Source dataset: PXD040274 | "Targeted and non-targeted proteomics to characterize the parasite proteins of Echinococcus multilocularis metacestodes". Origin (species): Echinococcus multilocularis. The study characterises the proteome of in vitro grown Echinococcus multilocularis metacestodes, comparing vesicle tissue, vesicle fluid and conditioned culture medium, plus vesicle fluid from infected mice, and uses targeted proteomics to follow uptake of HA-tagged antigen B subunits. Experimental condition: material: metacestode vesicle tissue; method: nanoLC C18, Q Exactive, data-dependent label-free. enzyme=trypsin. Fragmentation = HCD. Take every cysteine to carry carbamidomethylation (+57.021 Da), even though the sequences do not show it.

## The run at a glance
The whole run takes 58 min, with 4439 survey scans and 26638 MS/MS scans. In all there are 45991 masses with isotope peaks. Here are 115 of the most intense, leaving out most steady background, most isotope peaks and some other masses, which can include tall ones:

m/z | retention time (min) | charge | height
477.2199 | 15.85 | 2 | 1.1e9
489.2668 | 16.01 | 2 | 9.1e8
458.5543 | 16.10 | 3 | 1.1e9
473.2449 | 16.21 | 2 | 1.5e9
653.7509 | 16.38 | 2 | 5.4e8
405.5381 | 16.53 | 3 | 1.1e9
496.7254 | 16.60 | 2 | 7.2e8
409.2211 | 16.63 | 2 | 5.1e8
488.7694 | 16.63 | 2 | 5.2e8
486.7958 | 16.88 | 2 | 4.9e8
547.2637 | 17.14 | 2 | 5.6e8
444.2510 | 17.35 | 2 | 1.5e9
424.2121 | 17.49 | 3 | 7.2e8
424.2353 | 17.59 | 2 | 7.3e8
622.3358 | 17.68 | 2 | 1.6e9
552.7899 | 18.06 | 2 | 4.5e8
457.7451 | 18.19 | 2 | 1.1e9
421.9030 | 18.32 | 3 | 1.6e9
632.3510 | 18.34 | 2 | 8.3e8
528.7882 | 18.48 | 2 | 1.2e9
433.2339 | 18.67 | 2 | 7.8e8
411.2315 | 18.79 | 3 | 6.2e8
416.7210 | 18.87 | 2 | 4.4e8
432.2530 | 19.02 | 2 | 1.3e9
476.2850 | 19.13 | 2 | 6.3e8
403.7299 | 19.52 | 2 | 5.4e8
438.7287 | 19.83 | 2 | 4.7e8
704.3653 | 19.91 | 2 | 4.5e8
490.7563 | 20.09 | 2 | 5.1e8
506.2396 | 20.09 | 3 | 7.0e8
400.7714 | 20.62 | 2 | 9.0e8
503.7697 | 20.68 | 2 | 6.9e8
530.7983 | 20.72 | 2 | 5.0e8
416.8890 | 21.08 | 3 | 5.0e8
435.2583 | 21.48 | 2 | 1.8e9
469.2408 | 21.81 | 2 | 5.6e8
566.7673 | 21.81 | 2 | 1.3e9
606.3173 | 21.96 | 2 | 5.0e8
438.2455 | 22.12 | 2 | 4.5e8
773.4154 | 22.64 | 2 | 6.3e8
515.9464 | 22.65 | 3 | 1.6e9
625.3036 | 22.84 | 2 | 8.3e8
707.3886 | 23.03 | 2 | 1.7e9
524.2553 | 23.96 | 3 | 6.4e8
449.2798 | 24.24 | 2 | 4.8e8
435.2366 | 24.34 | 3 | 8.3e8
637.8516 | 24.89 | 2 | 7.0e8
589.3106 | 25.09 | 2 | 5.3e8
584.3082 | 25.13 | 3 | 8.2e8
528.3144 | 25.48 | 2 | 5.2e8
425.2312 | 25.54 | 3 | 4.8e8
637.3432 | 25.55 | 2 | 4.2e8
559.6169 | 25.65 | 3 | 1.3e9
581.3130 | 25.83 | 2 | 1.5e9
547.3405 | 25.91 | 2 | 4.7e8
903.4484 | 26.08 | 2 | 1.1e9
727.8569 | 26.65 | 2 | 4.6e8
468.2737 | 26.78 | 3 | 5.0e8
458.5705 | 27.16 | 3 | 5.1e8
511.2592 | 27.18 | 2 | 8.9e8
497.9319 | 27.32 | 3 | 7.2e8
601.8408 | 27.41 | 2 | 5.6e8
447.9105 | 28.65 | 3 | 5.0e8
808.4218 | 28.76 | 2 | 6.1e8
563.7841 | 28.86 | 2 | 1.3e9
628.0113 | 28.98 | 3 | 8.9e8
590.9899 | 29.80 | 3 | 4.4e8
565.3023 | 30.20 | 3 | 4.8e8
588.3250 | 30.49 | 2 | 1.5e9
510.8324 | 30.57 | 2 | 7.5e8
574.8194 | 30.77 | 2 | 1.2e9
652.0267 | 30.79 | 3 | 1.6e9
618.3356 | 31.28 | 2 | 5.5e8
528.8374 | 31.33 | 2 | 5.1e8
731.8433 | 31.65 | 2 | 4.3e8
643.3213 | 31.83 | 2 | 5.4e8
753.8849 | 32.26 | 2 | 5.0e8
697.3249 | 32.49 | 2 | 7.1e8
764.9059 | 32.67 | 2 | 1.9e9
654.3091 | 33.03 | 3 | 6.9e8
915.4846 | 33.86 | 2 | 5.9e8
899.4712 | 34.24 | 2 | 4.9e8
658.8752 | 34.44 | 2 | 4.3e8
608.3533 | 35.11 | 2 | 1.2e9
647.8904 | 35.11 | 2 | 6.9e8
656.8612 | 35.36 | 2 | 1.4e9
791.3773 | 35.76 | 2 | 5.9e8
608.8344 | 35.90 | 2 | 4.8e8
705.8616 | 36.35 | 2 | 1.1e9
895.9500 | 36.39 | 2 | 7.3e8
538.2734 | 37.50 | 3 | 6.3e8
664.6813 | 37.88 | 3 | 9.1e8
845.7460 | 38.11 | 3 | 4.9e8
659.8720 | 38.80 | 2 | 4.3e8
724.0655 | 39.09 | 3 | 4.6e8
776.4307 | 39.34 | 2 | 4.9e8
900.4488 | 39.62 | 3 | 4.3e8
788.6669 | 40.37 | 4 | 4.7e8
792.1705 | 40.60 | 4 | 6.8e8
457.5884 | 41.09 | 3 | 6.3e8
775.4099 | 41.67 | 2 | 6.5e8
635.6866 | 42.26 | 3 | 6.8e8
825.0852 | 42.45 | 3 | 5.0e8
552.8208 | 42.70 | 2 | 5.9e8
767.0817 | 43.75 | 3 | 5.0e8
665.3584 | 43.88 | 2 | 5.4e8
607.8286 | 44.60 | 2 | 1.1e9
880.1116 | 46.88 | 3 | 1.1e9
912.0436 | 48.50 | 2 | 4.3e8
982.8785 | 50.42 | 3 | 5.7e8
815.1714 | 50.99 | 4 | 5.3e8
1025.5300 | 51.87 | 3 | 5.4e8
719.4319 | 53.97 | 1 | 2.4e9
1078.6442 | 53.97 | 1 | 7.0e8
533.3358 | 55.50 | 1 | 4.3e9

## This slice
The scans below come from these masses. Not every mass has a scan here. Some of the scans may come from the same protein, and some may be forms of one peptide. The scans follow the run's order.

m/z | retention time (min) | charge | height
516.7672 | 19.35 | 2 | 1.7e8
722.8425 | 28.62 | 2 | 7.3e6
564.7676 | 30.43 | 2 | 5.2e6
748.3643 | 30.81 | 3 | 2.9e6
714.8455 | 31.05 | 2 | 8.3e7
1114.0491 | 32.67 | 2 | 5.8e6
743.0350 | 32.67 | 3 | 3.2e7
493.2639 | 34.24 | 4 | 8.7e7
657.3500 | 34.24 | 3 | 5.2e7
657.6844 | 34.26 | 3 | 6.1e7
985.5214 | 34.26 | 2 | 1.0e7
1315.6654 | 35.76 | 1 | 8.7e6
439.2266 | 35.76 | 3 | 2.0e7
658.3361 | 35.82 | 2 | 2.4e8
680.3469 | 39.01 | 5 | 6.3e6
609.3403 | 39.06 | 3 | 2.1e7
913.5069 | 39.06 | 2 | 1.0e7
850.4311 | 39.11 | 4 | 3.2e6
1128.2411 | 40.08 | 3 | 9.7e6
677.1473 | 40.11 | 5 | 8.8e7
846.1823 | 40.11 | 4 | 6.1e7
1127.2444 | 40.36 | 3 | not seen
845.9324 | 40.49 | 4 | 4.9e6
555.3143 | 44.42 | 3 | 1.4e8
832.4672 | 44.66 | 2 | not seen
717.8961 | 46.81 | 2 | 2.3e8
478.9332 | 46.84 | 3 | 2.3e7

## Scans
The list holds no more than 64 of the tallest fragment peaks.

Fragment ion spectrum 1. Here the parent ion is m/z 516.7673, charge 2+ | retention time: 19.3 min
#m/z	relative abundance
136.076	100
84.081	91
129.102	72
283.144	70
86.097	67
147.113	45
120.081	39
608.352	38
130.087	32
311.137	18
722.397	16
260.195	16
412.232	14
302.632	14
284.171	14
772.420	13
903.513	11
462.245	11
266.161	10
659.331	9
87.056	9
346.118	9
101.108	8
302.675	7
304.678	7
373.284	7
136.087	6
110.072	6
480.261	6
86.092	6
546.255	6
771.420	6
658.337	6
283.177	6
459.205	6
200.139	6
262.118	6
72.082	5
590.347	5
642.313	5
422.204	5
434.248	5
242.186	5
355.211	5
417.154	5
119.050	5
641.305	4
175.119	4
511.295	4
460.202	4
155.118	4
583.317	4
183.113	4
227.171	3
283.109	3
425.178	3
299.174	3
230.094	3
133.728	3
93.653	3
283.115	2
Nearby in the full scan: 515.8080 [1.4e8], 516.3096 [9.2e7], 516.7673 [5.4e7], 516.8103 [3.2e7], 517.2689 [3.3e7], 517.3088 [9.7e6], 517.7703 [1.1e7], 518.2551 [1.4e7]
What it could be:
#1 YFNPVGAHK | 0.99
From: UDP-glucose 4-epimerase (EmuJ_000984800, A0A068YIL7)
Peak annotations:
ion	m/z
imm V	72.082
imm K-NH3	84.081
imm N	87.056
imm K	101.108
imm H	110.072
imm F	120.081
y1-H2O	129.102
y1-NH3	130.087
imm Y	136.076
y1	147.113
internal FN	262.118
y2-H2O	266.161
a2	283.144
y2	284.171
y6 2+	304.678
b2	311.137
y3	355.211
y4	412.232
b3	425.178
internal PVGAH	462.245
y5	511.295
y6	608.352
y7	722.397

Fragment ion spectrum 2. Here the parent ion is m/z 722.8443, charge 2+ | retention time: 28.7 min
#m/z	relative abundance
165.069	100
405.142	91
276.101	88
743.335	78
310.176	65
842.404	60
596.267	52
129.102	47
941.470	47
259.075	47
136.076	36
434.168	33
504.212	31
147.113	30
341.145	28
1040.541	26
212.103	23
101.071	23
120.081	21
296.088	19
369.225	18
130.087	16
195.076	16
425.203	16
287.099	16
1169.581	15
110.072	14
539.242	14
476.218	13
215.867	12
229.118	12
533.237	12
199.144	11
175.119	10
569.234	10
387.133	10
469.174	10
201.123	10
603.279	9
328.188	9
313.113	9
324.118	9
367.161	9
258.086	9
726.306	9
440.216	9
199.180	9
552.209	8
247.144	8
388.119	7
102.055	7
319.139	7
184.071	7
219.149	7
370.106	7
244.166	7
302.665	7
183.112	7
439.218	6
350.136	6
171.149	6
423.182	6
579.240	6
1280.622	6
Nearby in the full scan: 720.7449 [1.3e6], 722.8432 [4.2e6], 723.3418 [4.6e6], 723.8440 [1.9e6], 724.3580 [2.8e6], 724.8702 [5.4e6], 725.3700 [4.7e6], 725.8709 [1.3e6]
What it could be:
#1 M[Oxidation]QEVVVFGNDYK | 0.99
From: UDP-glucose 4-epimerase (EmuJ_000984800, A0A068YIL7)
Peak annotations:
ion	m/z
imm Q	101.071
imm E	102.055
imm F	120.081
y1-H2O	129.102
y1-NH3	130.087
imm Y	136.076
y1	147.113
internal VV-CO	171.149
internal VV	199.144
internal EV-CO	201.123
b2-CH4SO	212.103
internal VF-CO	219.149
internal EV	229.118
internal VF	247.144
b2-NH3	259.075
b2	276.101
internal GND	287.099
y2	310.176
internal FGN	319.139
internal EVV	328.188
b3-CH4SO	341.145
b3-H2O	387.133
b3-NH3	388.119
b3	405.142
y3	425.203
internal FGND	434.168
b4-CH4SO	440.216
a4	476.218
b4	504.212
y4	539.242
y5-NH3	579.240
y5	596.267
b5	603.279
y6-NH3	726.306
y6	743.335
y7	842.404
y8	941.470
y9	1040.541
y10	1169.581
y11-NH3	1280.622

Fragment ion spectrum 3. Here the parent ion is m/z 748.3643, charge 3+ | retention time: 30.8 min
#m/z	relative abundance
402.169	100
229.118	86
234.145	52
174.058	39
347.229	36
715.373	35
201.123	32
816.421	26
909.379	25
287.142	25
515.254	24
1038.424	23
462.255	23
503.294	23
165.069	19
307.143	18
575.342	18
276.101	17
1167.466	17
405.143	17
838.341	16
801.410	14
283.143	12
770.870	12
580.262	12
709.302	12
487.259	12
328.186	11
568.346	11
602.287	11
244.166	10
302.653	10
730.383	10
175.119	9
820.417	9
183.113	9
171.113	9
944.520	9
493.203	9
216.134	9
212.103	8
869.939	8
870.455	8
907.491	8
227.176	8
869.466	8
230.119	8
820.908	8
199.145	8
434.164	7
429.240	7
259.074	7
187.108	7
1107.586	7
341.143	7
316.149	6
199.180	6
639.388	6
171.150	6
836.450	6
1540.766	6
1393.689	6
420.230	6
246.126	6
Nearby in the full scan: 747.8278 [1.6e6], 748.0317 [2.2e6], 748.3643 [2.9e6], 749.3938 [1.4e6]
What it could be:
#1 M[Oxidation]QEVVVFGNDYKTPDGTGIR via the M+1 peak | 0.99
From: UDP-glucose 4-epimerase (EmuJ_000984800, A0A068YIL7)
Peak annotations:
ion	m/z
y1	175.119
b2-CH4SO	212.103
b2-NH3	259.074
b2	276.101
b3-CH4SO	341.143
b3	405.143
y4-NH3	429.240
y5	503.294
y7	715.373
y14 2+	770.870
y8	816.421
y15 2+	820.417
y16 2+	869.939
y9	944.520
y10	1107.586
y13	1393.689
y14	1540.766

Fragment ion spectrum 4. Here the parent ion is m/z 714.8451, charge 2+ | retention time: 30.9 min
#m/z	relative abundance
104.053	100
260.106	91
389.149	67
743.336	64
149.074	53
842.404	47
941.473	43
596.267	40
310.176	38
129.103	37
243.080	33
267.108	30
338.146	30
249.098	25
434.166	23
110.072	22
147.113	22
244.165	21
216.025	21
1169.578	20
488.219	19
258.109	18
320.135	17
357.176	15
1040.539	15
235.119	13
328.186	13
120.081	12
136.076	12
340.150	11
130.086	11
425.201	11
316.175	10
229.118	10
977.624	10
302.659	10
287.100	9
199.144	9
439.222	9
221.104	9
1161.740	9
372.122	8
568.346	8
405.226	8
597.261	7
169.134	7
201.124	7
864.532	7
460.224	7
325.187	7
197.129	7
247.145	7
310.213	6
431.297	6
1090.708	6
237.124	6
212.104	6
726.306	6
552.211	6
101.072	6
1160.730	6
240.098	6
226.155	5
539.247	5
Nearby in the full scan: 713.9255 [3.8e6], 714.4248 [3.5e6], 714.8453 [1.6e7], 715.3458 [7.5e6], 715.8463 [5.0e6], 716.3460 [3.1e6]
Compared with scan 2, the neutral mass is about 16.00 Da lighter. The peaks in common include that scan's y3, y4, y5, y6, y7, y8, y9 and y10. Moved by the same mass: that scan's b2 to 260.106, b3 to 389.149, b4 to 488.219.
What it could be:
#1 MQEVVVFGNDYK | 0.99
From: UDP-glucose 4-epimerase (EmuJ_000984800, A0A068YIL7)
Peak annotations:
ion	m/z
imm Q	101.072
imm M	104.053
imm F	120.081
y1-H2O	129.103
y1-NH3	130.086
imm Y	136.076
y1	147.113
internal VV	199.144
internal EV-CO	201.124
internal EV	229.118
internal QE-H2O	240.098
b2-NH3	243.080
internal VF	247.145
internal QE	258.109
b2	260.106
internal GND	287.100
y2	310.176
internal EVV	328.186
internal QEV	357.176
b3-NH3	372.122
b3	389.149
y3	425.201
internal FGND	434.166
a4	460.224
b4	488.219
y4	539.247
y5	596.267
y6-NH3	726.306
y6	743.336
y7	842.404
y8	941.473
y9	1040.539
y10	1169.578

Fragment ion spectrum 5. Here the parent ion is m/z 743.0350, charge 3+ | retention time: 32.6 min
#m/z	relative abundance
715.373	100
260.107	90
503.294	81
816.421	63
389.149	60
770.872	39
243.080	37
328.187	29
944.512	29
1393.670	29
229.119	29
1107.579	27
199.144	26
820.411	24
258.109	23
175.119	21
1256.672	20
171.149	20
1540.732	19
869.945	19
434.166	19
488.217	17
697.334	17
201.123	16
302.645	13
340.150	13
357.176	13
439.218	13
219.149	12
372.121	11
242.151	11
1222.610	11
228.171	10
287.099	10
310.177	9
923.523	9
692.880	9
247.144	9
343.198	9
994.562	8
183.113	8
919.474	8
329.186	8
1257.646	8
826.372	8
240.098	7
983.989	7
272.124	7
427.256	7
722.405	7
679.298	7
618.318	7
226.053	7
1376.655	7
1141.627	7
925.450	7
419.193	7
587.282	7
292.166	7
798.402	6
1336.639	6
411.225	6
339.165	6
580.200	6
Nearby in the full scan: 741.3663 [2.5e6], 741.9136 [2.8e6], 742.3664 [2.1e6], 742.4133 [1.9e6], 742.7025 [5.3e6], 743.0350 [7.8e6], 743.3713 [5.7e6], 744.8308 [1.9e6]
What it could be:
#1 MQEVVVFGNDYKTPDGTGIR via the M+1 peak | 0.99
From: UDP-glucose 4-epimerase (EmuJ_000984800, A0A068YIL7)
Peak annotations:
ion	m/z
internal VV-CO	171.149
y1	175.119
internal VV	199.144
internal EV-CO	201.123
internal VF-CO	219.149
internal EV	229.119
internal QE-H2O	240.098
b2-NH3	243.080
internal VF	247.144
internal QE	258.109
b2	260.107
internal GND	287.099
internal YK	292.166
internal EVV-H2O	310.177
internal EVV	328.187
internal QEV-H2O	339.165
internal QEV	357.176
b3-NH3	372.121
b3	389.149
internal EVVV	427.256
internal FGND	434.166
b4	488.217
y5	503.294
b5	587.282
y6	618.318
y13 2+	697.334
y7	715.373
y14 2+	770.872
y8-H2O	798.402
y8	816.421
y15 2+	820.411
y16 2+	869.945
y17 2+	919.474
y9	944.512
y18 2+	983.989
y10	1107.579
y11	1222.610
y12	1336.639
y13-NH3	1376.655
y13	1393.670
y14	1540.732

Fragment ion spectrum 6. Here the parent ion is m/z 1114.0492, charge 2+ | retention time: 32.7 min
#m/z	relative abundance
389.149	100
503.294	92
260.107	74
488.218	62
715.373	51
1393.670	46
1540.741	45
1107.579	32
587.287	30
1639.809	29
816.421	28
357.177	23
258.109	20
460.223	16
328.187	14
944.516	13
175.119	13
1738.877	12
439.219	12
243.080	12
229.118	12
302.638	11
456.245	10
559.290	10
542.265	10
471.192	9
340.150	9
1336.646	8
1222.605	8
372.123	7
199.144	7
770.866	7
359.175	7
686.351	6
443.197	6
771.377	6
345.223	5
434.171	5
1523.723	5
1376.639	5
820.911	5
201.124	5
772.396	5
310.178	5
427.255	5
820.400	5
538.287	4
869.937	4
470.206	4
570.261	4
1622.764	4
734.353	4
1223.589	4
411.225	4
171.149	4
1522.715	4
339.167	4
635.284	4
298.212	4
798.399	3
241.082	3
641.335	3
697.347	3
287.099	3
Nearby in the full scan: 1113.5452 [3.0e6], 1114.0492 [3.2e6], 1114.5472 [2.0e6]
What it could be:
#1 MQEVVVFGNDYKTPDGTGIR via the M+1 peak | 0.99
From: UDP-glucose 4-epimerase (EmuJ_000984800, A0A068YIL7)
Peak annotations:
ion	m/z
internal VV-CO	171.149
y1	175.119
internal VV	199.144
internal EV-CO	201.124
internal EV	229.118
b2-NH3	243.080
internal QE	258.109
b2	260.107
internal GND	287.099
internal VVV	298.212
internal EVV-H2O	310.178
internal EVV	328.187
internal QEV-H2O	339.167
y3	345.223
internal QEV	357.177
b3-NH3	372.123
b3	389.149
internal EVVV	427.255
internal QEVV	456.245
a4	460.223
b4-H2O	470.206
b4-NH3	471.192
b4	488.218
y5	503.294
a5	559.290
b5-NH3	570.261
b5	587.287
b6	686.351
y7	715.373
y14 2+	770.866
y8	816.421
y15 2+	820.400
y16 2+	869.937
y9	944.516
y10	1107.579
y11	1222.605
y12	1336.646
y13-NH3	1376.639
y13	1393.670
y14-NH3	1523.723
y14	1540.741
y15	1639.809
y16	1738.877

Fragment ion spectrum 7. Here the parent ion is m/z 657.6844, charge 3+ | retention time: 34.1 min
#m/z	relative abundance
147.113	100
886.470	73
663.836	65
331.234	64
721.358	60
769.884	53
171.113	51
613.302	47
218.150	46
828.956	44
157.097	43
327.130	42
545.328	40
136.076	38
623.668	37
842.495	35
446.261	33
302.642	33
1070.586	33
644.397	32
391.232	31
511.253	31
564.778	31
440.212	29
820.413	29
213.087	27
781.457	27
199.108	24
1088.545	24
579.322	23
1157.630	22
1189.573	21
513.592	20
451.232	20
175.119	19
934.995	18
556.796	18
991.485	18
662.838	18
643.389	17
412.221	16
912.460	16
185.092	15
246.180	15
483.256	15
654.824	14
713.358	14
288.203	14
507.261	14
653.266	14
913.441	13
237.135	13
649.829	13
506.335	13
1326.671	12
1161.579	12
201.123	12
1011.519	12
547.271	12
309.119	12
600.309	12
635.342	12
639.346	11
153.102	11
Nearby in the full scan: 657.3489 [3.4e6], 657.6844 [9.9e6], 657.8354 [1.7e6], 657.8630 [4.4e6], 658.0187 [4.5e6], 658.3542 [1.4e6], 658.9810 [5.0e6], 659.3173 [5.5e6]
What it could be:
#1 TPDGTGIRDYIHVVDLAK via the M+1 peak | 0.99
From: UDP-glucose 4-epimerase (EmuJ_000984800, A0A068YIL7)
Peak annotations:
ion	m/z
imm Y	136.076
y1	147.113
a2	171.113
internal PD-CO	185.092
b2	199.108
y2-NH3	201.123
internal PD	213.087
y2	218.150
internal HV	237.135
y3	331.234
y7 2+	391.232
y4	446.261
internal HVVD	451.232
y5	545.328
y17 3+	623.668
y6	644.397
b12-H2O 2+	654.824
b13 2+	713.358
y7	781.457
b15 2+	820.413
y15 2+	828.956
y16 2+	886.470
b17 2+	912.460
b9	913.441
y17 2+	934.995
b11	1189.573

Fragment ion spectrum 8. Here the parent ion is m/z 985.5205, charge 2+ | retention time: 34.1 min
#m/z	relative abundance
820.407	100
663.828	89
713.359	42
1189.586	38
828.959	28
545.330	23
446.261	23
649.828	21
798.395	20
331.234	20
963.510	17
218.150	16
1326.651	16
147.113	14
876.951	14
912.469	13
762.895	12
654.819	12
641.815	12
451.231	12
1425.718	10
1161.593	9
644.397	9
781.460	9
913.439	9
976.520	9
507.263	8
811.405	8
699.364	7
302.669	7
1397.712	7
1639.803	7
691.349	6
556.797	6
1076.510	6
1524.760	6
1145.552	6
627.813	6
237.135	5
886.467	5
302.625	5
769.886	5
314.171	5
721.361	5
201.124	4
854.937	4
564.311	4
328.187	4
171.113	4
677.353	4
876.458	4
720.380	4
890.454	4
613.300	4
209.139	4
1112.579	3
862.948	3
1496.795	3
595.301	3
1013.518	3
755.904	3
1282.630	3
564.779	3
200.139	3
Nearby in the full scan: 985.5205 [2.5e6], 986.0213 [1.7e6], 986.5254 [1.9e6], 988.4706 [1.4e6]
What it could be:
#1 TPDGTGIRDYIHVVDLAK | 0.99
From: UDP-glucose 4-epimerase (EmuJ_000984800, A0A068YIL7)
Peak annotations:
ion	m/z
y1	147.113
a2	171.113
y2-H2O	200.139
y2-NH3	201.124
internal HV-CO	209.139
y2	218.150
internal HV	237.135
internal VVD	314.171
internal VDL	328.187
y3	331.234
y4	446.261
internal HVVD	451.231
y5	545.330
b11 2+	595.301
y6	644.397
b12-H2O 2+	654.819
b12 2+	663.828
b13 2+	713.359
b14 2+	762.895
y7	781.460
b15-H2O 2+	811.405
b15 2+	820.407
y15 2+	828.959
b16 2+	876.951
y16 2+	886.467
b17 2+	912.469
b9	913.439
prec-H2O 2+	976.520
b10	1076.510
a11	1161.593
b11	1189.586
b12	1326.651
a13	1397.712
b13	1425.718
b15	1639.803

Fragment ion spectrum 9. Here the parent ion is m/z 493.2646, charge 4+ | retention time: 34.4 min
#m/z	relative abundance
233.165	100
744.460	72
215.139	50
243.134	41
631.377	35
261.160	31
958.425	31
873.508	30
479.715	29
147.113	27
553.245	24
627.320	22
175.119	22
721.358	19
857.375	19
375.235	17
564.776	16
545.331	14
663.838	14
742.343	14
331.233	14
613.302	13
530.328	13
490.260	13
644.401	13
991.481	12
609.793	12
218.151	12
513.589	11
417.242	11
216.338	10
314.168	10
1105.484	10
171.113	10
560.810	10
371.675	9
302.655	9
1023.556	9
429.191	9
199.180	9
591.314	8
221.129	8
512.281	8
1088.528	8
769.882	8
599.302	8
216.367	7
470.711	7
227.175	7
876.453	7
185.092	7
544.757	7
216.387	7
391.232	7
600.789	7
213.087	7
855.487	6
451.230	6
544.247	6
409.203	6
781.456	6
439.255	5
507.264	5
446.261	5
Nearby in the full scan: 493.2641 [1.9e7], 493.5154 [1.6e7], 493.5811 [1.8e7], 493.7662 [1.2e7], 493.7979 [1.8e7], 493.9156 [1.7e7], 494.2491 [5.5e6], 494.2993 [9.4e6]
Same neutral mass as scan 8, at another charge and at about the same time. Shared peaks include scan 8's b12 2+, y1, y2, y3, y4, y5, y6 and y7.
What it could be:
#1 TPDGTGIRDYIHVVDLAK | 0.90
From: UDP-glucose 4-epimerase (EmuJ_000984800, A0A068YIL7)
Peak annotations:
ion	m/z
y1	147.113
a2	171.113
y2	218.151
y7 3+	261.160
y3	331.233
y7 2+	391.232
y8-NH3 2+	439.255
y4	446.261
y5	545.331
y16 3+	591.314
y6	644.401
b12 2+	663.838
y7	781.456
Looks chimeric with: LFLFTDDHDSIR, 3+, precursor 493.58. Ions: y1 175.119, y3 375.235, y4 490.260, y5 627.320, y6 742.343, y7 857.375, y8 958.425, y9 1105.484

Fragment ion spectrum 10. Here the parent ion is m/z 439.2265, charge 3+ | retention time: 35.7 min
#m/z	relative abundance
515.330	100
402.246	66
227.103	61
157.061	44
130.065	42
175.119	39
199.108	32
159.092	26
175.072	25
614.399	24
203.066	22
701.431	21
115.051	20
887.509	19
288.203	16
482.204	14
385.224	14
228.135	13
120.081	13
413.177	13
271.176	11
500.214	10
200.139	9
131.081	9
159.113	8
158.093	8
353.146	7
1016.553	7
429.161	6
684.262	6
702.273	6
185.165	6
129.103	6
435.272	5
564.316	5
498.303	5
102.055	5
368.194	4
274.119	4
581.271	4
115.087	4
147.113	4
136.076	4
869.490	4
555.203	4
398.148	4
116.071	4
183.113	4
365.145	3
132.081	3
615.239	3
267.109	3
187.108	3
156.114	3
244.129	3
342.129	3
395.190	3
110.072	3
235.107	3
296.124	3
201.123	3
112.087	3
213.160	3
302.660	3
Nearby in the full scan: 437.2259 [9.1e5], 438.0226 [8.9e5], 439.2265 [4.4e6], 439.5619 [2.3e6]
What it could be:
#1 SDPEWSVINLR | 0.99
From: UDP-glucose 4-epimerase (EmuJ_000984800, A0A068YIL7)
Peak annotations:
ion	m/z
imm E	102.055
imm R-NH3	112.087
y1-NH3	158.093
imm W	159.092
internal SV-CO	159.113
a2	175.072
y1	175.119
internal VI-CO	185.165
internal SV	187.108
internal PE-CO	199.108
internal IN-CO	200.139
b2	203.066
internal VI	213.160
internal PE	227.103
internal IN	228.135
y2-NH3	271.176
internal WS	274.119
y2	288.203
internal DPE	342.129
y3-NH3	385.224
y3	402.246
b4	429.161
y4-NH3	498.303
internal PEWS	500.214
y4	515.330
y5	614.399
b5	615.239
b6-H2O	684.262
y6	701.431
b6	702.273
y7	887.509
y8	1016.553

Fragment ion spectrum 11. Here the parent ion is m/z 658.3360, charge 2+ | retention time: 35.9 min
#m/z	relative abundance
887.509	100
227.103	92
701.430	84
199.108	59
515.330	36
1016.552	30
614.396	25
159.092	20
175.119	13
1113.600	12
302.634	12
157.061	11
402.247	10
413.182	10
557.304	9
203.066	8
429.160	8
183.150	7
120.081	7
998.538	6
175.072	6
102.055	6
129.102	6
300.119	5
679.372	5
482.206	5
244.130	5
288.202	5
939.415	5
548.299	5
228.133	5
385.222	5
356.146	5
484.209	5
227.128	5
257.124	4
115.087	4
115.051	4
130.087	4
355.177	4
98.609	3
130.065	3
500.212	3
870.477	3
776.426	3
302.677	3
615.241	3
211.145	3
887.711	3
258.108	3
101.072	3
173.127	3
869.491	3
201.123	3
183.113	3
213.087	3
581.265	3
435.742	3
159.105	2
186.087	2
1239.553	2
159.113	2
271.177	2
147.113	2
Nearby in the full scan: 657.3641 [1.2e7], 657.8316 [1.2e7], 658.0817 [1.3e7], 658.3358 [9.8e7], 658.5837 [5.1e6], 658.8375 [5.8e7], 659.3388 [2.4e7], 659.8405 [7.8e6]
Same neutral mass as scan 10, at another charge and at about the same time. Shared peaks include scan 10's y1, y2, y3, y4, y5, y6, y7 and y8.
What it could be:
#1 SDPEWSVINLR | 0.99
From: UDP-glucose 4-epimerase (EmuJ_000984800, A0A068YIL7)
Peak annotations:
ion	m/z
imm E	102.055
imm W	159.092
a2	175.072
y1	175.119
internal PE-CO	199.108
b2	203.066
internal DP	213.087
internal PE	227.103
internal IN	228.133
y2-NH3	271.177
y2	288.202
b3	300.119
y3-NH3	385.222
y3	402.247
internal PEW	413.182
b4	429.160
y7-NH3 2+	435.742
internal PEWS	500.212
y4	515.330
y9-H2O 2+	548.299
y9 2+	557.304
y5	614.396
b5	615.241
y6	701.430
y7-H2O	869.491
y7-NH3	870.477
y7	887.509
y8-H2O	998.538
y8	1016.552
y9	1113.600

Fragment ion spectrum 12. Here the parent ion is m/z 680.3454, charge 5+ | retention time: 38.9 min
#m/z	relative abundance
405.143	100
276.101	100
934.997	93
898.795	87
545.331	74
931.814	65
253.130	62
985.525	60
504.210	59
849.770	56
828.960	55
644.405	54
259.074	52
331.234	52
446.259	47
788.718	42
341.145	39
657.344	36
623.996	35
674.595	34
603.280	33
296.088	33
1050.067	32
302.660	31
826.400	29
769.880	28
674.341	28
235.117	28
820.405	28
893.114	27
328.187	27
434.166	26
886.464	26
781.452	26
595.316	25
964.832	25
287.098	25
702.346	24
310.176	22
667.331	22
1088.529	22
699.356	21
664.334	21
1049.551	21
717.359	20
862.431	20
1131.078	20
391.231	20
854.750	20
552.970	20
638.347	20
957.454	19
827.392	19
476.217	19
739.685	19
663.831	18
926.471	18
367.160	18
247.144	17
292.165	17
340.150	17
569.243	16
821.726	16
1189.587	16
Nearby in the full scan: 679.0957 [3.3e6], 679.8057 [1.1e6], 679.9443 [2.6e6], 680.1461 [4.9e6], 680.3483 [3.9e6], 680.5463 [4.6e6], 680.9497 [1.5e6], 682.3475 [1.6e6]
What it could be:
#1 M[Oxidation]QEVVVFGNDYKTPDGTGIRDYIHVVDLAK via the M+2 peak | 0.95
#2 M[Oxidation]QEVVVFGN[Deamidated]DYKTPDGTGIRDYIHVVDLAK via the M+1 peak | 0.05
A deamidated peptide is hard to tell from a heavier isotope of the unmodified one.
From: UDP-glucose 4-epimerase (EmuJ_000984800, A0A068YIL7)
Peak annotations under the best match:
ion	m/z
internal VF	247.144
b2-NH3	259.074
b2	276.101
internal GND	287.098
internal YK	292.165
internal EVV-H2O	310.176
internal EVV	328.187
y3	331.234
b3-CH4SO	341.145
y7 2+	391.231
b3	405.143
internal FGND	434.166
y4	446.259
a4	476.217
b4	504.210
y5	545.331
y15 3+	552.970
b5	603.280
b6-CH4SO	638.347
y6	644.405
y18 3+	657.344
b6	702.346
y7	781.452
y15 2+	828.960
y23 3+	849.770
y16 2+	886.464
y24 3+	898.795
y17-NH3 2+	926.471
y25 3+	931.814
y17 2+	934.997
y26 3+	964.832
y18 2+	985.525
y19 2+	1049.551
y20 2+	1131.078

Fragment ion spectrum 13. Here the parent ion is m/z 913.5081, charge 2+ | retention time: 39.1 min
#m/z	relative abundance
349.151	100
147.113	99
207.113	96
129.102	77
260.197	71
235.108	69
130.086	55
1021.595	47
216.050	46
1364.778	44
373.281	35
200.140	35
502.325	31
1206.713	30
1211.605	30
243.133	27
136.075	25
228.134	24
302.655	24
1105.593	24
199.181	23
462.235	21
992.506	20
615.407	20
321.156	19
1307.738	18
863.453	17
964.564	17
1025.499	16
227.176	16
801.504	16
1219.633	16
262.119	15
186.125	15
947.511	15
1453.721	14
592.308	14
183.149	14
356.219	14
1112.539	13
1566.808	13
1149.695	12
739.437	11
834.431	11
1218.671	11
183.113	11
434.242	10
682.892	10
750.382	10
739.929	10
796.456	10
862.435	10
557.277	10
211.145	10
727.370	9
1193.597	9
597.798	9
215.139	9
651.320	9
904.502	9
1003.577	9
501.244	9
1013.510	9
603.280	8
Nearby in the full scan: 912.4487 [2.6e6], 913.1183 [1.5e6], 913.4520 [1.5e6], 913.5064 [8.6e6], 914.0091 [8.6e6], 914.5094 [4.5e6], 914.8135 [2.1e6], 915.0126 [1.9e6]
What it could be:
#1 SFNLGTGKGYSVIELIK | 0.99
From: UDP-glucose 4-epimerase (EmuJ_000984800, A0A068YIL7)
Peak annotations:
ion	m/z
y1-H2O	129.102
y1-NH3	130.086
imm Y	136.075
y1	147.113
internal GK	186.125
internal LI-CO	199.181
internal NL-CO	200.140
a2	207.113
internal IE-CO	215.139
internal LI	227.176
internal NL	228.134
b2	235.108
internal IE	243.133
y2	260.197
internal FN	262.119
a3	321.156
b3	349.151
internal IEL	356.219
y3	373.281
a4	434.242
b4	462.235
b5-H2O	501.244
y4	502.325
b12-NH3 2+	597.798
b6-NH3	603.280
y5	615.407
y13 2+	682.892
b14 2+	727.370
y14 2+	739.437
y15 2+	796.456
y7	801.504
b9	862.435
prec-H2O 2+	904.502
y8	964.564
y9-H2O	1003.577
y9	1021.595
b10	1025.499
b11	1112.539
y10	1149.695
b12-H2O	1193.597
y11	1206.713
b12	1211.605
y13	1364.778
b14	1453.721
b15	1566.808

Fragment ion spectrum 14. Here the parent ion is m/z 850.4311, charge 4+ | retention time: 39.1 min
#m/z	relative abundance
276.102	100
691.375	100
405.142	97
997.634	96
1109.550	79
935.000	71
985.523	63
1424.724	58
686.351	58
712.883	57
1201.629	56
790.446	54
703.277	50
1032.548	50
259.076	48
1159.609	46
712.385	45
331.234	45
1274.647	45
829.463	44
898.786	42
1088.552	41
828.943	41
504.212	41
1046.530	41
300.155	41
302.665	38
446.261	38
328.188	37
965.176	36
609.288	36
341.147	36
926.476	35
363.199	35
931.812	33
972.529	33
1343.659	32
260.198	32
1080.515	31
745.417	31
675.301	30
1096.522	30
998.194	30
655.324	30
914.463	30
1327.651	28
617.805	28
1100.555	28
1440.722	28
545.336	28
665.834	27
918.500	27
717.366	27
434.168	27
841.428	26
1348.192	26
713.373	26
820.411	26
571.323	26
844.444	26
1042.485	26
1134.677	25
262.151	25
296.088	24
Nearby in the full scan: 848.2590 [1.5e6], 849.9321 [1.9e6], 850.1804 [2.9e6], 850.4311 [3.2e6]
What it could be:
#1 M[Oxidation]QEVVVFGNDYKTPDGTGIRDYIHVVDLAK via the M+3 peak | 0.75
#2 M[Oxidation]QEVVVFGN[Deamidated]DYKTPDGTGIRDYIHVVDLAK via the M+2 peak | 0.15
A deamidated peptide is hard to tell from a heavier isotope of the unmodified one.
From: UDP-glucose 4-epimerase (EmuJ_000984800, A0A068YIL7)
Peak annotations under the best match:
ion	m/z
b2-NH3	259.076
b2	276.102
internal DLA	300.155
internal EVV	328.188
y3	331.234
b3-CH4SO	341.147
b3	405.142
internal FGND	434.168
y4	446.261
b4	504.212
y5	545.336
y15 2+	828.943
y24 3+	898.786
y17-NH3 2+	926.476
y25 3+	931.812
y17 2+	935.000
y18 2+	985.523

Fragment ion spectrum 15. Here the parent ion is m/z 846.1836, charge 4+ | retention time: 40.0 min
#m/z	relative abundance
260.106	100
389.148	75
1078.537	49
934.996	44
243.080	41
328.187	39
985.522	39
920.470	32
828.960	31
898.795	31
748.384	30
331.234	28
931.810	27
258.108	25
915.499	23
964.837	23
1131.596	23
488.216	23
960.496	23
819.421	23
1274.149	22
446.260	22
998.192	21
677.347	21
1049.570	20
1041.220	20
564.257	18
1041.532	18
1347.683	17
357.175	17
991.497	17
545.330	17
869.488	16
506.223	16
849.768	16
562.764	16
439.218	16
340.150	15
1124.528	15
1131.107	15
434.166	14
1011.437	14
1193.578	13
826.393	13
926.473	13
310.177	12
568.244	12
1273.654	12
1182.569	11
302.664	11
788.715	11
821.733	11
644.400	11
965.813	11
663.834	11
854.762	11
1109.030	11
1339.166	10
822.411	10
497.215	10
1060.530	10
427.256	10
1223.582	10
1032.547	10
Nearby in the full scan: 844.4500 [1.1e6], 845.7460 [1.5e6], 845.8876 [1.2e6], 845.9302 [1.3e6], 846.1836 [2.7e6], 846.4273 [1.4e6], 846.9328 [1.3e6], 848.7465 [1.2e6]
What it could be:
#1 MQEVVVFGNDYKTPDGTGIRDYIHVVDLAK via the M+2 peak | 0.99
From: UDP-glucose 4-epimerase (EmuJ_000984800, A0A068YIL7)
Peak annotations:
ion	m/z
b2-NH3	243.080
internal QE	258.108
b2	260.106
internal EVV-H2O	310.177
internal EVV	328.187
y3	331.234
internal QEV	357.175
b3	389.148
internal EVVV	427.256
internal FGND	434.166
y4	446.260
b4	488.216
y5	545.330
y6	644.400
y15 2+	828.960
y23 3+	849.768
y24 3+	898.795
y25 3+	931.810
y17 2+	934.996
y26 3+	964.837
y18 2+	985.522
y19 2+	1049.570
b29 3+	1078.537
y20 2+	1131.107
y23 2+	1274.149
y24-NH3 2+	1339.166
y24 2+	1347.683

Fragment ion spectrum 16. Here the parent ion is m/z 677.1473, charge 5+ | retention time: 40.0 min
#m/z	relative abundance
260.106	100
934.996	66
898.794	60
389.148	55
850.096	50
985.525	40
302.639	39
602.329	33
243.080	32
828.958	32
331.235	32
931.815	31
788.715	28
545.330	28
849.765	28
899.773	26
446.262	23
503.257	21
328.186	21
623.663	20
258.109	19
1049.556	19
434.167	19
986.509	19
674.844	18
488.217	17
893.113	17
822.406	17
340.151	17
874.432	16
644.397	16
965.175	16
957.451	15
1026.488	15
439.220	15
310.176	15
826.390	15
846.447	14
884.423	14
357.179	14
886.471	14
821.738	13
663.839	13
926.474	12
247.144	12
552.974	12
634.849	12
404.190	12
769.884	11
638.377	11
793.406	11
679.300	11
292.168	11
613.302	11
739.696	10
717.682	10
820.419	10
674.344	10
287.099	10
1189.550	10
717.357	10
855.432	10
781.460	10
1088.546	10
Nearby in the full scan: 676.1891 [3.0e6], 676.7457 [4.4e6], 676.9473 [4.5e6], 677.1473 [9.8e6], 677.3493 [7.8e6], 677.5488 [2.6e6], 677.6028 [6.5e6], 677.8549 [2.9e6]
What it could be:
#1 MQEVVVFGNDYKTPDGTGIRDYIHVVDLAK via the M+2 peak | 0.95
From: UDP-glucose 4-epimerase (EmuJ_000984800, A0A068YIL7)
Peak annotations:
ion	m/z
b2-NH3	243.080
internal VF	247.144
internal QE	258.109
b2	260.106
internal GND	287.099
internal YK	292.168
internal EVV-H2O	310.176
internal EVV	328.186
y3	331.235
internal QEV	357.179
b3	389.148
internal FGND	434.167
y4	446.262
b4	488.217
y5	545.330
y15 3+	552.974
y17 3+	623.663
y6	644.397
y7	781.460
y15 2+	828.958
y23 3+	849.765
y23 3+ M+1	850.096
y16 2+	886.471
y24 3+	898.794
y17-NH3 2+	926.474
y25 3+	931.815
y17 2+	934.996
y18 2+	985.525
b19 2+	1026.488

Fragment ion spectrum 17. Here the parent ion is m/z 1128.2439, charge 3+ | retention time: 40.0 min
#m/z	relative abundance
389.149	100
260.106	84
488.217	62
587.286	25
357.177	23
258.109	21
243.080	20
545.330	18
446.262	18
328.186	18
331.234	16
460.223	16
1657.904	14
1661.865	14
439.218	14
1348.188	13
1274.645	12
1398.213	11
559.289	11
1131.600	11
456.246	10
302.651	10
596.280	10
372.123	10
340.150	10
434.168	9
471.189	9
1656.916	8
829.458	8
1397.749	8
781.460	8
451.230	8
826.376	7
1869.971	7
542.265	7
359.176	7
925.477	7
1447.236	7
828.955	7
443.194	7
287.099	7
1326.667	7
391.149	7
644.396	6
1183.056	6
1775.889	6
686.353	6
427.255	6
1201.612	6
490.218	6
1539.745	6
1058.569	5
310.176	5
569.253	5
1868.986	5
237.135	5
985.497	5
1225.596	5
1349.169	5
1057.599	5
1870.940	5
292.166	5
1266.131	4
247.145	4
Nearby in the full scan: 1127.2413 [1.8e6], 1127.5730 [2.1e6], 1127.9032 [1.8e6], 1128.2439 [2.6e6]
What it could be:
#1 MQEVVVFGN[Deamidated]DYKTPDGTGIRDYIHVVDLAK via the M+2 peak | 0.85
From: UDP-glucose 4-epimerase (EmuJ_000984800, A0A068YIL7)
Peak annotations:
ion	m/z
internal HV	237.135
b2-NH3	243.080
internal VF	247.145
internal QE	258.109
b2	260.106
internal YK	292.166
internal EVV-H2O	310.176
internal EVV	328.186
y3	331.234
internal QEV	357.177
b3-NH3	372.123
b3	389.149
internal EVVV	427.255
y4	446.262
internal HVVD	451.230
internal QEVV	456.246
a4	460.223
b4-NH3	471.189
b4	488.217
y5	545.330
a5	559.289
b5	587.286
y6	644.396
b6	686.353
y7	781.460
y15 2+	828.955
y15 2+ M+1	829.458
y9	1057.599
y23-NH3 2+	1266.131
y23 2+	1274.645
y24 2+	1348.188
y26 2+	1447.236
y15	1656.916
y17	1868.986

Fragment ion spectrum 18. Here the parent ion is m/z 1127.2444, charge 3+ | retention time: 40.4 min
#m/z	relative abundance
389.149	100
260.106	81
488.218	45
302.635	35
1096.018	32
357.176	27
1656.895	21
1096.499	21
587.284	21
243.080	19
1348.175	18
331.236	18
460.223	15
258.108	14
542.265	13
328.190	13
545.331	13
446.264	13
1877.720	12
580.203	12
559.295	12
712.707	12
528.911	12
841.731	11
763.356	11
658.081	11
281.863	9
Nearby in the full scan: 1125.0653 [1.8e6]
Relative to scan 9, the neutral mass is about 1409.68 Da heavier. Shared peaks include that scan's y3, y4 and y5.
What it could be:
#1 MQEVVVFGNDYKTPDGTGIRDYIHVVDLAK | 0.90
From: UDP-glucose 4-epimerase (EmuJ_000984800, A0A068YIL7)
Peak annotations:
ion	m/z
b2-NH3	243.080
internal QE	258.108
b2	260.106
y3	331.236
internal QEV	357.176
b3	389.149
y4	446.264
a4	460.223
b4	488.218
y5	545.331
a5	559.295
b5	587.284
b20-NH3 2+	1096.018
y15	1656.895

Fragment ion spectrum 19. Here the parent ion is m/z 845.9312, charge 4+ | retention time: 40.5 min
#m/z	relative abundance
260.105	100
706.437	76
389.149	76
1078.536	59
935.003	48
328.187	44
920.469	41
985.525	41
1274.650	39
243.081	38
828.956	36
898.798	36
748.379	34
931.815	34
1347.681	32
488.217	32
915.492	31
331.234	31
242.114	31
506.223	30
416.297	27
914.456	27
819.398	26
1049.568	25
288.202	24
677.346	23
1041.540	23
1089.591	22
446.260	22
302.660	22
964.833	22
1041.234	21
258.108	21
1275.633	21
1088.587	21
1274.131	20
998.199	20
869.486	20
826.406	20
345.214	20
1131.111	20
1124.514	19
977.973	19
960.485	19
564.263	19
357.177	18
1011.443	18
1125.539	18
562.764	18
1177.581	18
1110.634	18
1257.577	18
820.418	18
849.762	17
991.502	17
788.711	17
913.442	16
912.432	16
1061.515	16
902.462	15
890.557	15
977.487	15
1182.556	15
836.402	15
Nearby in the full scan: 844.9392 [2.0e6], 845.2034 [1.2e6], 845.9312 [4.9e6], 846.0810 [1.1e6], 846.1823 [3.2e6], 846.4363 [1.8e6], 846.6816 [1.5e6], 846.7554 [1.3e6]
What it could be:
#1 MQEVVVFGNDYKTPDGTGIRDYIHVVDLAK via the M+1 peak | 0.90
From: UDP-glucose 4-epimerase (EmuJ_000984800, A0A068YIL7)
Peak annotations:
ion	m/z
b2-NH3	243.081
b2	260.105
internal EVV	328.187
y3	331.234
internal QEV	357.177
b3	389.149
y4	446.260
b4	488.217
y15 2+	828.956
y23 3+	849.762
y25 3+	931.815
y17 2+	935.003
y26 3+	964.833
y18 2+	985.525
y19 2+	1049.568
b29 3+	1078.536
y24 2+	1347.681

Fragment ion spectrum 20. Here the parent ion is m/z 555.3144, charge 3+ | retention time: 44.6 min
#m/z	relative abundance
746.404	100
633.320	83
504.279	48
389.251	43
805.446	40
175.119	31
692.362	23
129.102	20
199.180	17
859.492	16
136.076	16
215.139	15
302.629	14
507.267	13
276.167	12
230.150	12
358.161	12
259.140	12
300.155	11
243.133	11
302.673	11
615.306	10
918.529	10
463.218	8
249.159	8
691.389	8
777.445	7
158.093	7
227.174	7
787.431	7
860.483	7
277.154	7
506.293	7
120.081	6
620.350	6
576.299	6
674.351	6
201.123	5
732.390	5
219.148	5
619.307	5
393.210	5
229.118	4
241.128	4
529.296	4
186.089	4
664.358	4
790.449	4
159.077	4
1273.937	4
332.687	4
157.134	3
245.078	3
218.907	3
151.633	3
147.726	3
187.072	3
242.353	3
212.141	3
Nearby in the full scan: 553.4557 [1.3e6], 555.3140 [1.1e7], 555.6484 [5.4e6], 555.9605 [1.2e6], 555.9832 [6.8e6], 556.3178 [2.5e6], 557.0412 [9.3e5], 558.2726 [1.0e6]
What it could be:
#1 TKYIGELILEDLTR | 0.99
From: UDP-glucose 4-epimerase (EmuJ_000984800, A0A068YIL7)
Peak annotations:
ion	m/z
imm Y	136.076
y1-NH3	158.093
internal GE-CO	159.077
y1	175.119
internal GE	187.072
internal LI-CO	199.180
internal DL-CO	201.123
b2-H2O	212.141
internal LT	215.139
internal LI	227.174
internal DL	229.118
b2	230.150
internal EL	243.133
internal ED	245.078
internal YI-CO	249.159
y2-NH3	259.140
y2	276.167
internal YI	277.154
internal IGE	300.155
internal LED	358.161
y3	389.251
b3	393.210
internal YIGE	463.218
y4	504.279
b4	506.293
y5-H2O	615.306
y5	633.320
b6-H2O	674.351
b6	692.362
y6	746.404
a7	777.445
b7-H2O	787.431
b7	805.446
y7	859.492
b8	918.529

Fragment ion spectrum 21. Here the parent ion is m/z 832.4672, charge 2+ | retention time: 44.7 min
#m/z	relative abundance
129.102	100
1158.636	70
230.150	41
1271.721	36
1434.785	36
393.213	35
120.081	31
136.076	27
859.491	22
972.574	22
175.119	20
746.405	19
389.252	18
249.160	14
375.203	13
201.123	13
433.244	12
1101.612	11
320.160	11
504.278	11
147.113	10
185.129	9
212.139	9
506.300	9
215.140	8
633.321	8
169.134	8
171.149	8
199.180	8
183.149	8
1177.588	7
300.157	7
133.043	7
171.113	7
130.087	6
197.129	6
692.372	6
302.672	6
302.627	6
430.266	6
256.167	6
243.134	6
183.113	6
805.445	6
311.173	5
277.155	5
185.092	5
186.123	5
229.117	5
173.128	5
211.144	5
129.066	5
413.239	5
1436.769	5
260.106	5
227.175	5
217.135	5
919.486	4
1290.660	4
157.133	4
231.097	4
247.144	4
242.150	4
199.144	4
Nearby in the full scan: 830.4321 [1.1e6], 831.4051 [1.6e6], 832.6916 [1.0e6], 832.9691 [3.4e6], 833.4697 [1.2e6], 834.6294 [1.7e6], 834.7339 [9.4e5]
Same neutral mass as scan 20, in a different charge state and at about the same time. Shared peaks include scan 20's b4, b7, y1, y3, y4, y5, y6 and y7.
What it could be:
#1 TKYIGELILEDLTR | 0.99
From: UDP-glucose 4-epimerase (EmuJ_000984800, A0A068YIL7)
Peak annotations:
ion	m/z
imm Y	136.076
internal IG	171.113
y1	175.119
internal LT-H2O	197.129
internal LI-CO	199.180
internal DL-CO	201.123
b2-H2O	212.139
internal LT	215.140
internal LI	227.175
internal DL	229.117
b2	230.150
internal EL	243.134
internal YI-CO	249.160
internal YI	277.155
internal IGE	300.157
b3-H2O	375.203
y3	389.252
b3	393.213
internal IGEL	413.239
y4	504.278
b4	506.300
y5	633.321
y6	746.405
b7	805.445
y7	859.491
y8	972.574
y9	1101.612
y10	1158.636
y11	1271.721
y12	1434.785

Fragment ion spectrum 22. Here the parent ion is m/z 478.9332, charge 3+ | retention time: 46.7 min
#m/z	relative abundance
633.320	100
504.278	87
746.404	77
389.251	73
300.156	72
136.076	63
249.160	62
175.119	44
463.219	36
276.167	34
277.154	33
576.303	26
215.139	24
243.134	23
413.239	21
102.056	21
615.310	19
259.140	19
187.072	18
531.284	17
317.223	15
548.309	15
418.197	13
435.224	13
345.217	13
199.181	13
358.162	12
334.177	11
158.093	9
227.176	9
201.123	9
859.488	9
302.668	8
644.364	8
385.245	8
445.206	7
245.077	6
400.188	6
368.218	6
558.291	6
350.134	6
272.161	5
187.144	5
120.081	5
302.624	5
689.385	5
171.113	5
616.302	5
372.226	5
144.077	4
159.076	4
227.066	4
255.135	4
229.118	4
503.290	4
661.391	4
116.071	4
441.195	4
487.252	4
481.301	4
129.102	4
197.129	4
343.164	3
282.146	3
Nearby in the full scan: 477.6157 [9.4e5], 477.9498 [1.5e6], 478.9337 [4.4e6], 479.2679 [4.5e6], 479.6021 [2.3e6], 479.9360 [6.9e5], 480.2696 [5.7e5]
Against scan 21, this peptide measures about 229.14 Da lighter. Shared peaks include scan 21's y1, y3, y4, y5, y6 and y7. Shifted by that mass: scan 21's b4 to 277.154 (b2 here), b7 to 576.303 (b5 here).
What it could be:
#1 YIGELILEDLTR | 0.99
From: UDP-glucose 4-epimerase (EmuJ_000984800, A0A068YIL7)
Peak annotations:
ion	m/z
imm E	102.056
imm Y	136.076
y1-NH3	158.093
internal GE-CO	159.076
internal IG	171.113
y1	175.119
internal GE	187.072
internal LT-CO	187.144
internal LT-H2O	197.129
internal LI-CO	199.181
internal DL-CO	201.123
internal LT	215.139
internal ED-H2O	227.066
internal LI	227.176
internal DL	229.118
internal EL	243.134
internal ED	245.077
a2	249.160
y2	276.167
b2	277.154
internal IGE-H2O	282.146
internal IGE	300.156
b3	334.177
internal LED	358.162
y3-NH3	372.226
y3	389.251
internal IGEL	413.239
a4	435.224
b4-H2O	445.206
b4	463.219
y4-NH3	487.252
y4	504.278
a5	548.309
b5-H2O	558.291
b5	576.303
y5-H2O	615.310
y5	633.320
a6	661.391
b6	689.385
y6	746.404
y7	859.488

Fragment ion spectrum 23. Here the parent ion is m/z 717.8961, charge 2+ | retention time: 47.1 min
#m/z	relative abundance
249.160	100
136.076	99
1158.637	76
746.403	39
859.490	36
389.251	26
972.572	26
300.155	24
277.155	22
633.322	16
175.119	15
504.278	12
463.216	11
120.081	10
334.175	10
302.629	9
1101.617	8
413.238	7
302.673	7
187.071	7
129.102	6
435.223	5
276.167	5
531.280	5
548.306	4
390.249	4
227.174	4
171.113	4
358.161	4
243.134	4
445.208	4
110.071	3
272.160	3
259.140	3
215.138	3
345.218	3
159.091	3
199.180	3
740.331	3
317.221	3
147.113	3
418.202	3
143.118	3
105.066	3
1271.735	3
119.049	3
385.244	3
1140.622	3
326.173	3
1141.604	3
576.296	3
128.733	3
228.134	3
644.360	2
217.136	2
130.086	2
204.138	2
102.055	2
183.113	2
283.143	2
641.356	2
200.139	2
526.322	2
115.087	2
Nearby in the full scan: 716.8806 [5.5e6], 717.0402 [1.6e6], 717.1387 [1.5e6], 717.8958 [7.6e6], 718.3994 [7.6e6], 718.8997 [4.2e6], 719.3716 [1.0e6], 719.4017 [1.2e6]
The same neutral mass as scan 22, in a different charge state and at about the same time. Shared peaks include scan 22's b4, y1, y2, y3, y4, y5, y6 and y7.
What it could be:
#1 YIGELILEDLTR | 0.99
From: UDP-glucose 4-epimerase (EmuJ_000984800, A0A068YIL7)
Peak annotations:
ion	m/z
imm E	102.055
imm Y	136.076
internal IG-CO	143.118
internal IG	171.113
y1	175.119
internal GE	187.071
internal LI-CO	199.180
internal LT	215.138
internal LI	227.174
internal EL	243.134
a2	249.160
y2	276.167
b2	277.155
internal IGE	300.155
b3	334.175
internal LED	358.161
y3	389.251
internal IGEL	413.238
a4	435.223
b4-H2O	445.208
b4	463.216
y4	504.278
y5	633.322
y6	746.403
y7	859.490
y8	972.572
y9	1101.617
y10-H2O	1140.622
b10-H2O	1141.604
y10	1158.637

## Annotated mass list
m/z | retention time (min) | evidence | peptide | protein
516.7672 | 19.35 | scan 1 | YFNPVGAHK | UDP-glucose 4-epimerase (A0A068YIL7)
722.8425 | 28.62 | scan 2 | M[Oxidation]QEVVVFGNDYK | UDP-glucose 4-epimerase (A0A068YIL7)
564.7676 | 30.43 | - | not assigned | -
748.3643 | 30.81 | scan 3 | M[Oxidation]QEVVVFGNDYKTPDGTGIR via the M+1 peak | UDP-glucose 4-epimerase (A0A068YIL7)
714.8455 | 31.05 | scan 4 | MQEVVVFGNDYK | UDP-glucose 4-epimerase (A0A068YIL7)
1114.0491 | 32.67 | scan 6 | MQEVVVFGNDYKTPDGTGIR via the M+1 peak | UDP-glucose 4-epimerase (A0A068YIL7)
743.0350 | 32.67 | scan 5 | MQEVVVFGNDYKTPDGTGIR via the M+1 peak | UDP-glucose 4-epimerase (A0A068YIL7)
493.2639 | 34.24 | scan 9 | TPDGTGIRDYIHVVDLAK | UDP-glucose 4-epimerase (A0A068YIL7)
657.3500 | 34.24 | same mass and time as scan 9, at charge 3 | TPDGTGIRDYIHVVDLAK | UDP-glucose 4-epimerase (A0A068YIL7)
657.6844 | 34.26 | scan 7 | TPDGTGIRDYIHVVDLAK via the M+1 peak | UDP-glucose 4-epimerase (A0A068YIL7)
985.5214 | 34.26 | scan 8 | TPDGTGIRDYIHVVDLAK | UDP-glucose 4-epimerase (A0A068YIL7)
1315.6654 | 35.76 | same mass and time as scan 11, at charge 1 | SDPEWSVINLR | UDP-glucose 4-epimerase (A0A068YIL7)
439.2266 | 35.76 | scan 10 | SDPEWSVINLR | UDP-glucose 4-epimerase (A0A068YIL7)
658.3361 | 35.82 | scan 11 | SDPEWSVINLR | UDP-glucose 4-epimerase (A0A068YIL7)
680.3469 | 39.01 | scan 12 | M[Oxidation]QEVVVFGNDYKTPDGTGIRDYIHVVDLAK via the M+2 peak | UDP-glucose 4-epimerase (A0A068YIL7)
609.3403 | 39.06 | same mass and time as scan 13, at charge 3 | SFNLGTGKGYSVIELIK | UDP-glucose 4-epimerase (A0A068YIL7)
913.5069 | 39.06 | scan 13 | SFNLGTGKGYSVIELIK | UDP-glucose 4-epimerase (A0A068YIL7)
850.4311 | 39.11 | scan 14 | M[Oxidation]QEVVVFGNDYKTPDGTGIRDYIHVVDLAK via the M+3 peak (uncertain) | UDP-glucose 4-epimerase (A0A068YIL7)
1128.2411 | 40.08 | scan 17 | MQEVVVFGN[Deamidated]DYKTPDGTGIRDYIHVVDLAK via the M+2 peak | UDP-glucose 4-epimerase (A0A068YIL7)
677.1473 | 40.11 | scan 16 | MQEVVVFGNDYKTPDGTGIRDYIHVVDLAK via the M+2 peak | UDP-glucose 4-epimerase (A0A068YIL7)
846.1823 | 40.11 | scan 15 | MQEVVVFGNDYKTPDGTGIRDYIHVVDLAK via the M+2 peak | UDP-glucose 4-epimerase (A0A068YIL7)
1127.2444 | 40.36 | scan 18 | MQEVVVFGNDYKTPDGTGIRDYIHVVDLAK | UDP-glucose 4-epimerase (A0A068YIL7)
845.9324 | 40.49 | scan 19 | MQEVVVFGNDYKTPDGTGIRDYIHVVDLAK via the M+1 peak | UDP-glucose 4-epimerase (A0A068YIL7)
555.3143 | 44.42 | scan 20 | TKYIGELILEDLTR | UDP-glucose 4-epimerase (A0A068YIL7)
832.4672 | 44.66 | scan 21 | TKYIGELILEDLTR | UDP-glucose 4-epimerase (A0A068YIL7)
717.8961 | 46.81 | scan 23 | YIGELILEDLTR | UDP-glucose 4-epimerase (A0A068YIL7)
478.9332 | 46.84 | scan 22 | YIGELILEDLTR | UDP-glucose 4-epimerase (A0A068YIL7)

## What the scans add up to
- Scans 1, 2, 3, 4, 5, 6, 7, 8, 9, 10, 11, 12, 13, 14, 15, 16, 17, 18, 19, 20, 21, 22 and 23: 9 peptides of UDP-glucose 4-epimerase (EmuJ_000984800, A0A068YIL7). These scans cover residues 159-192, 219-248 and 265-281 of its 351 residues.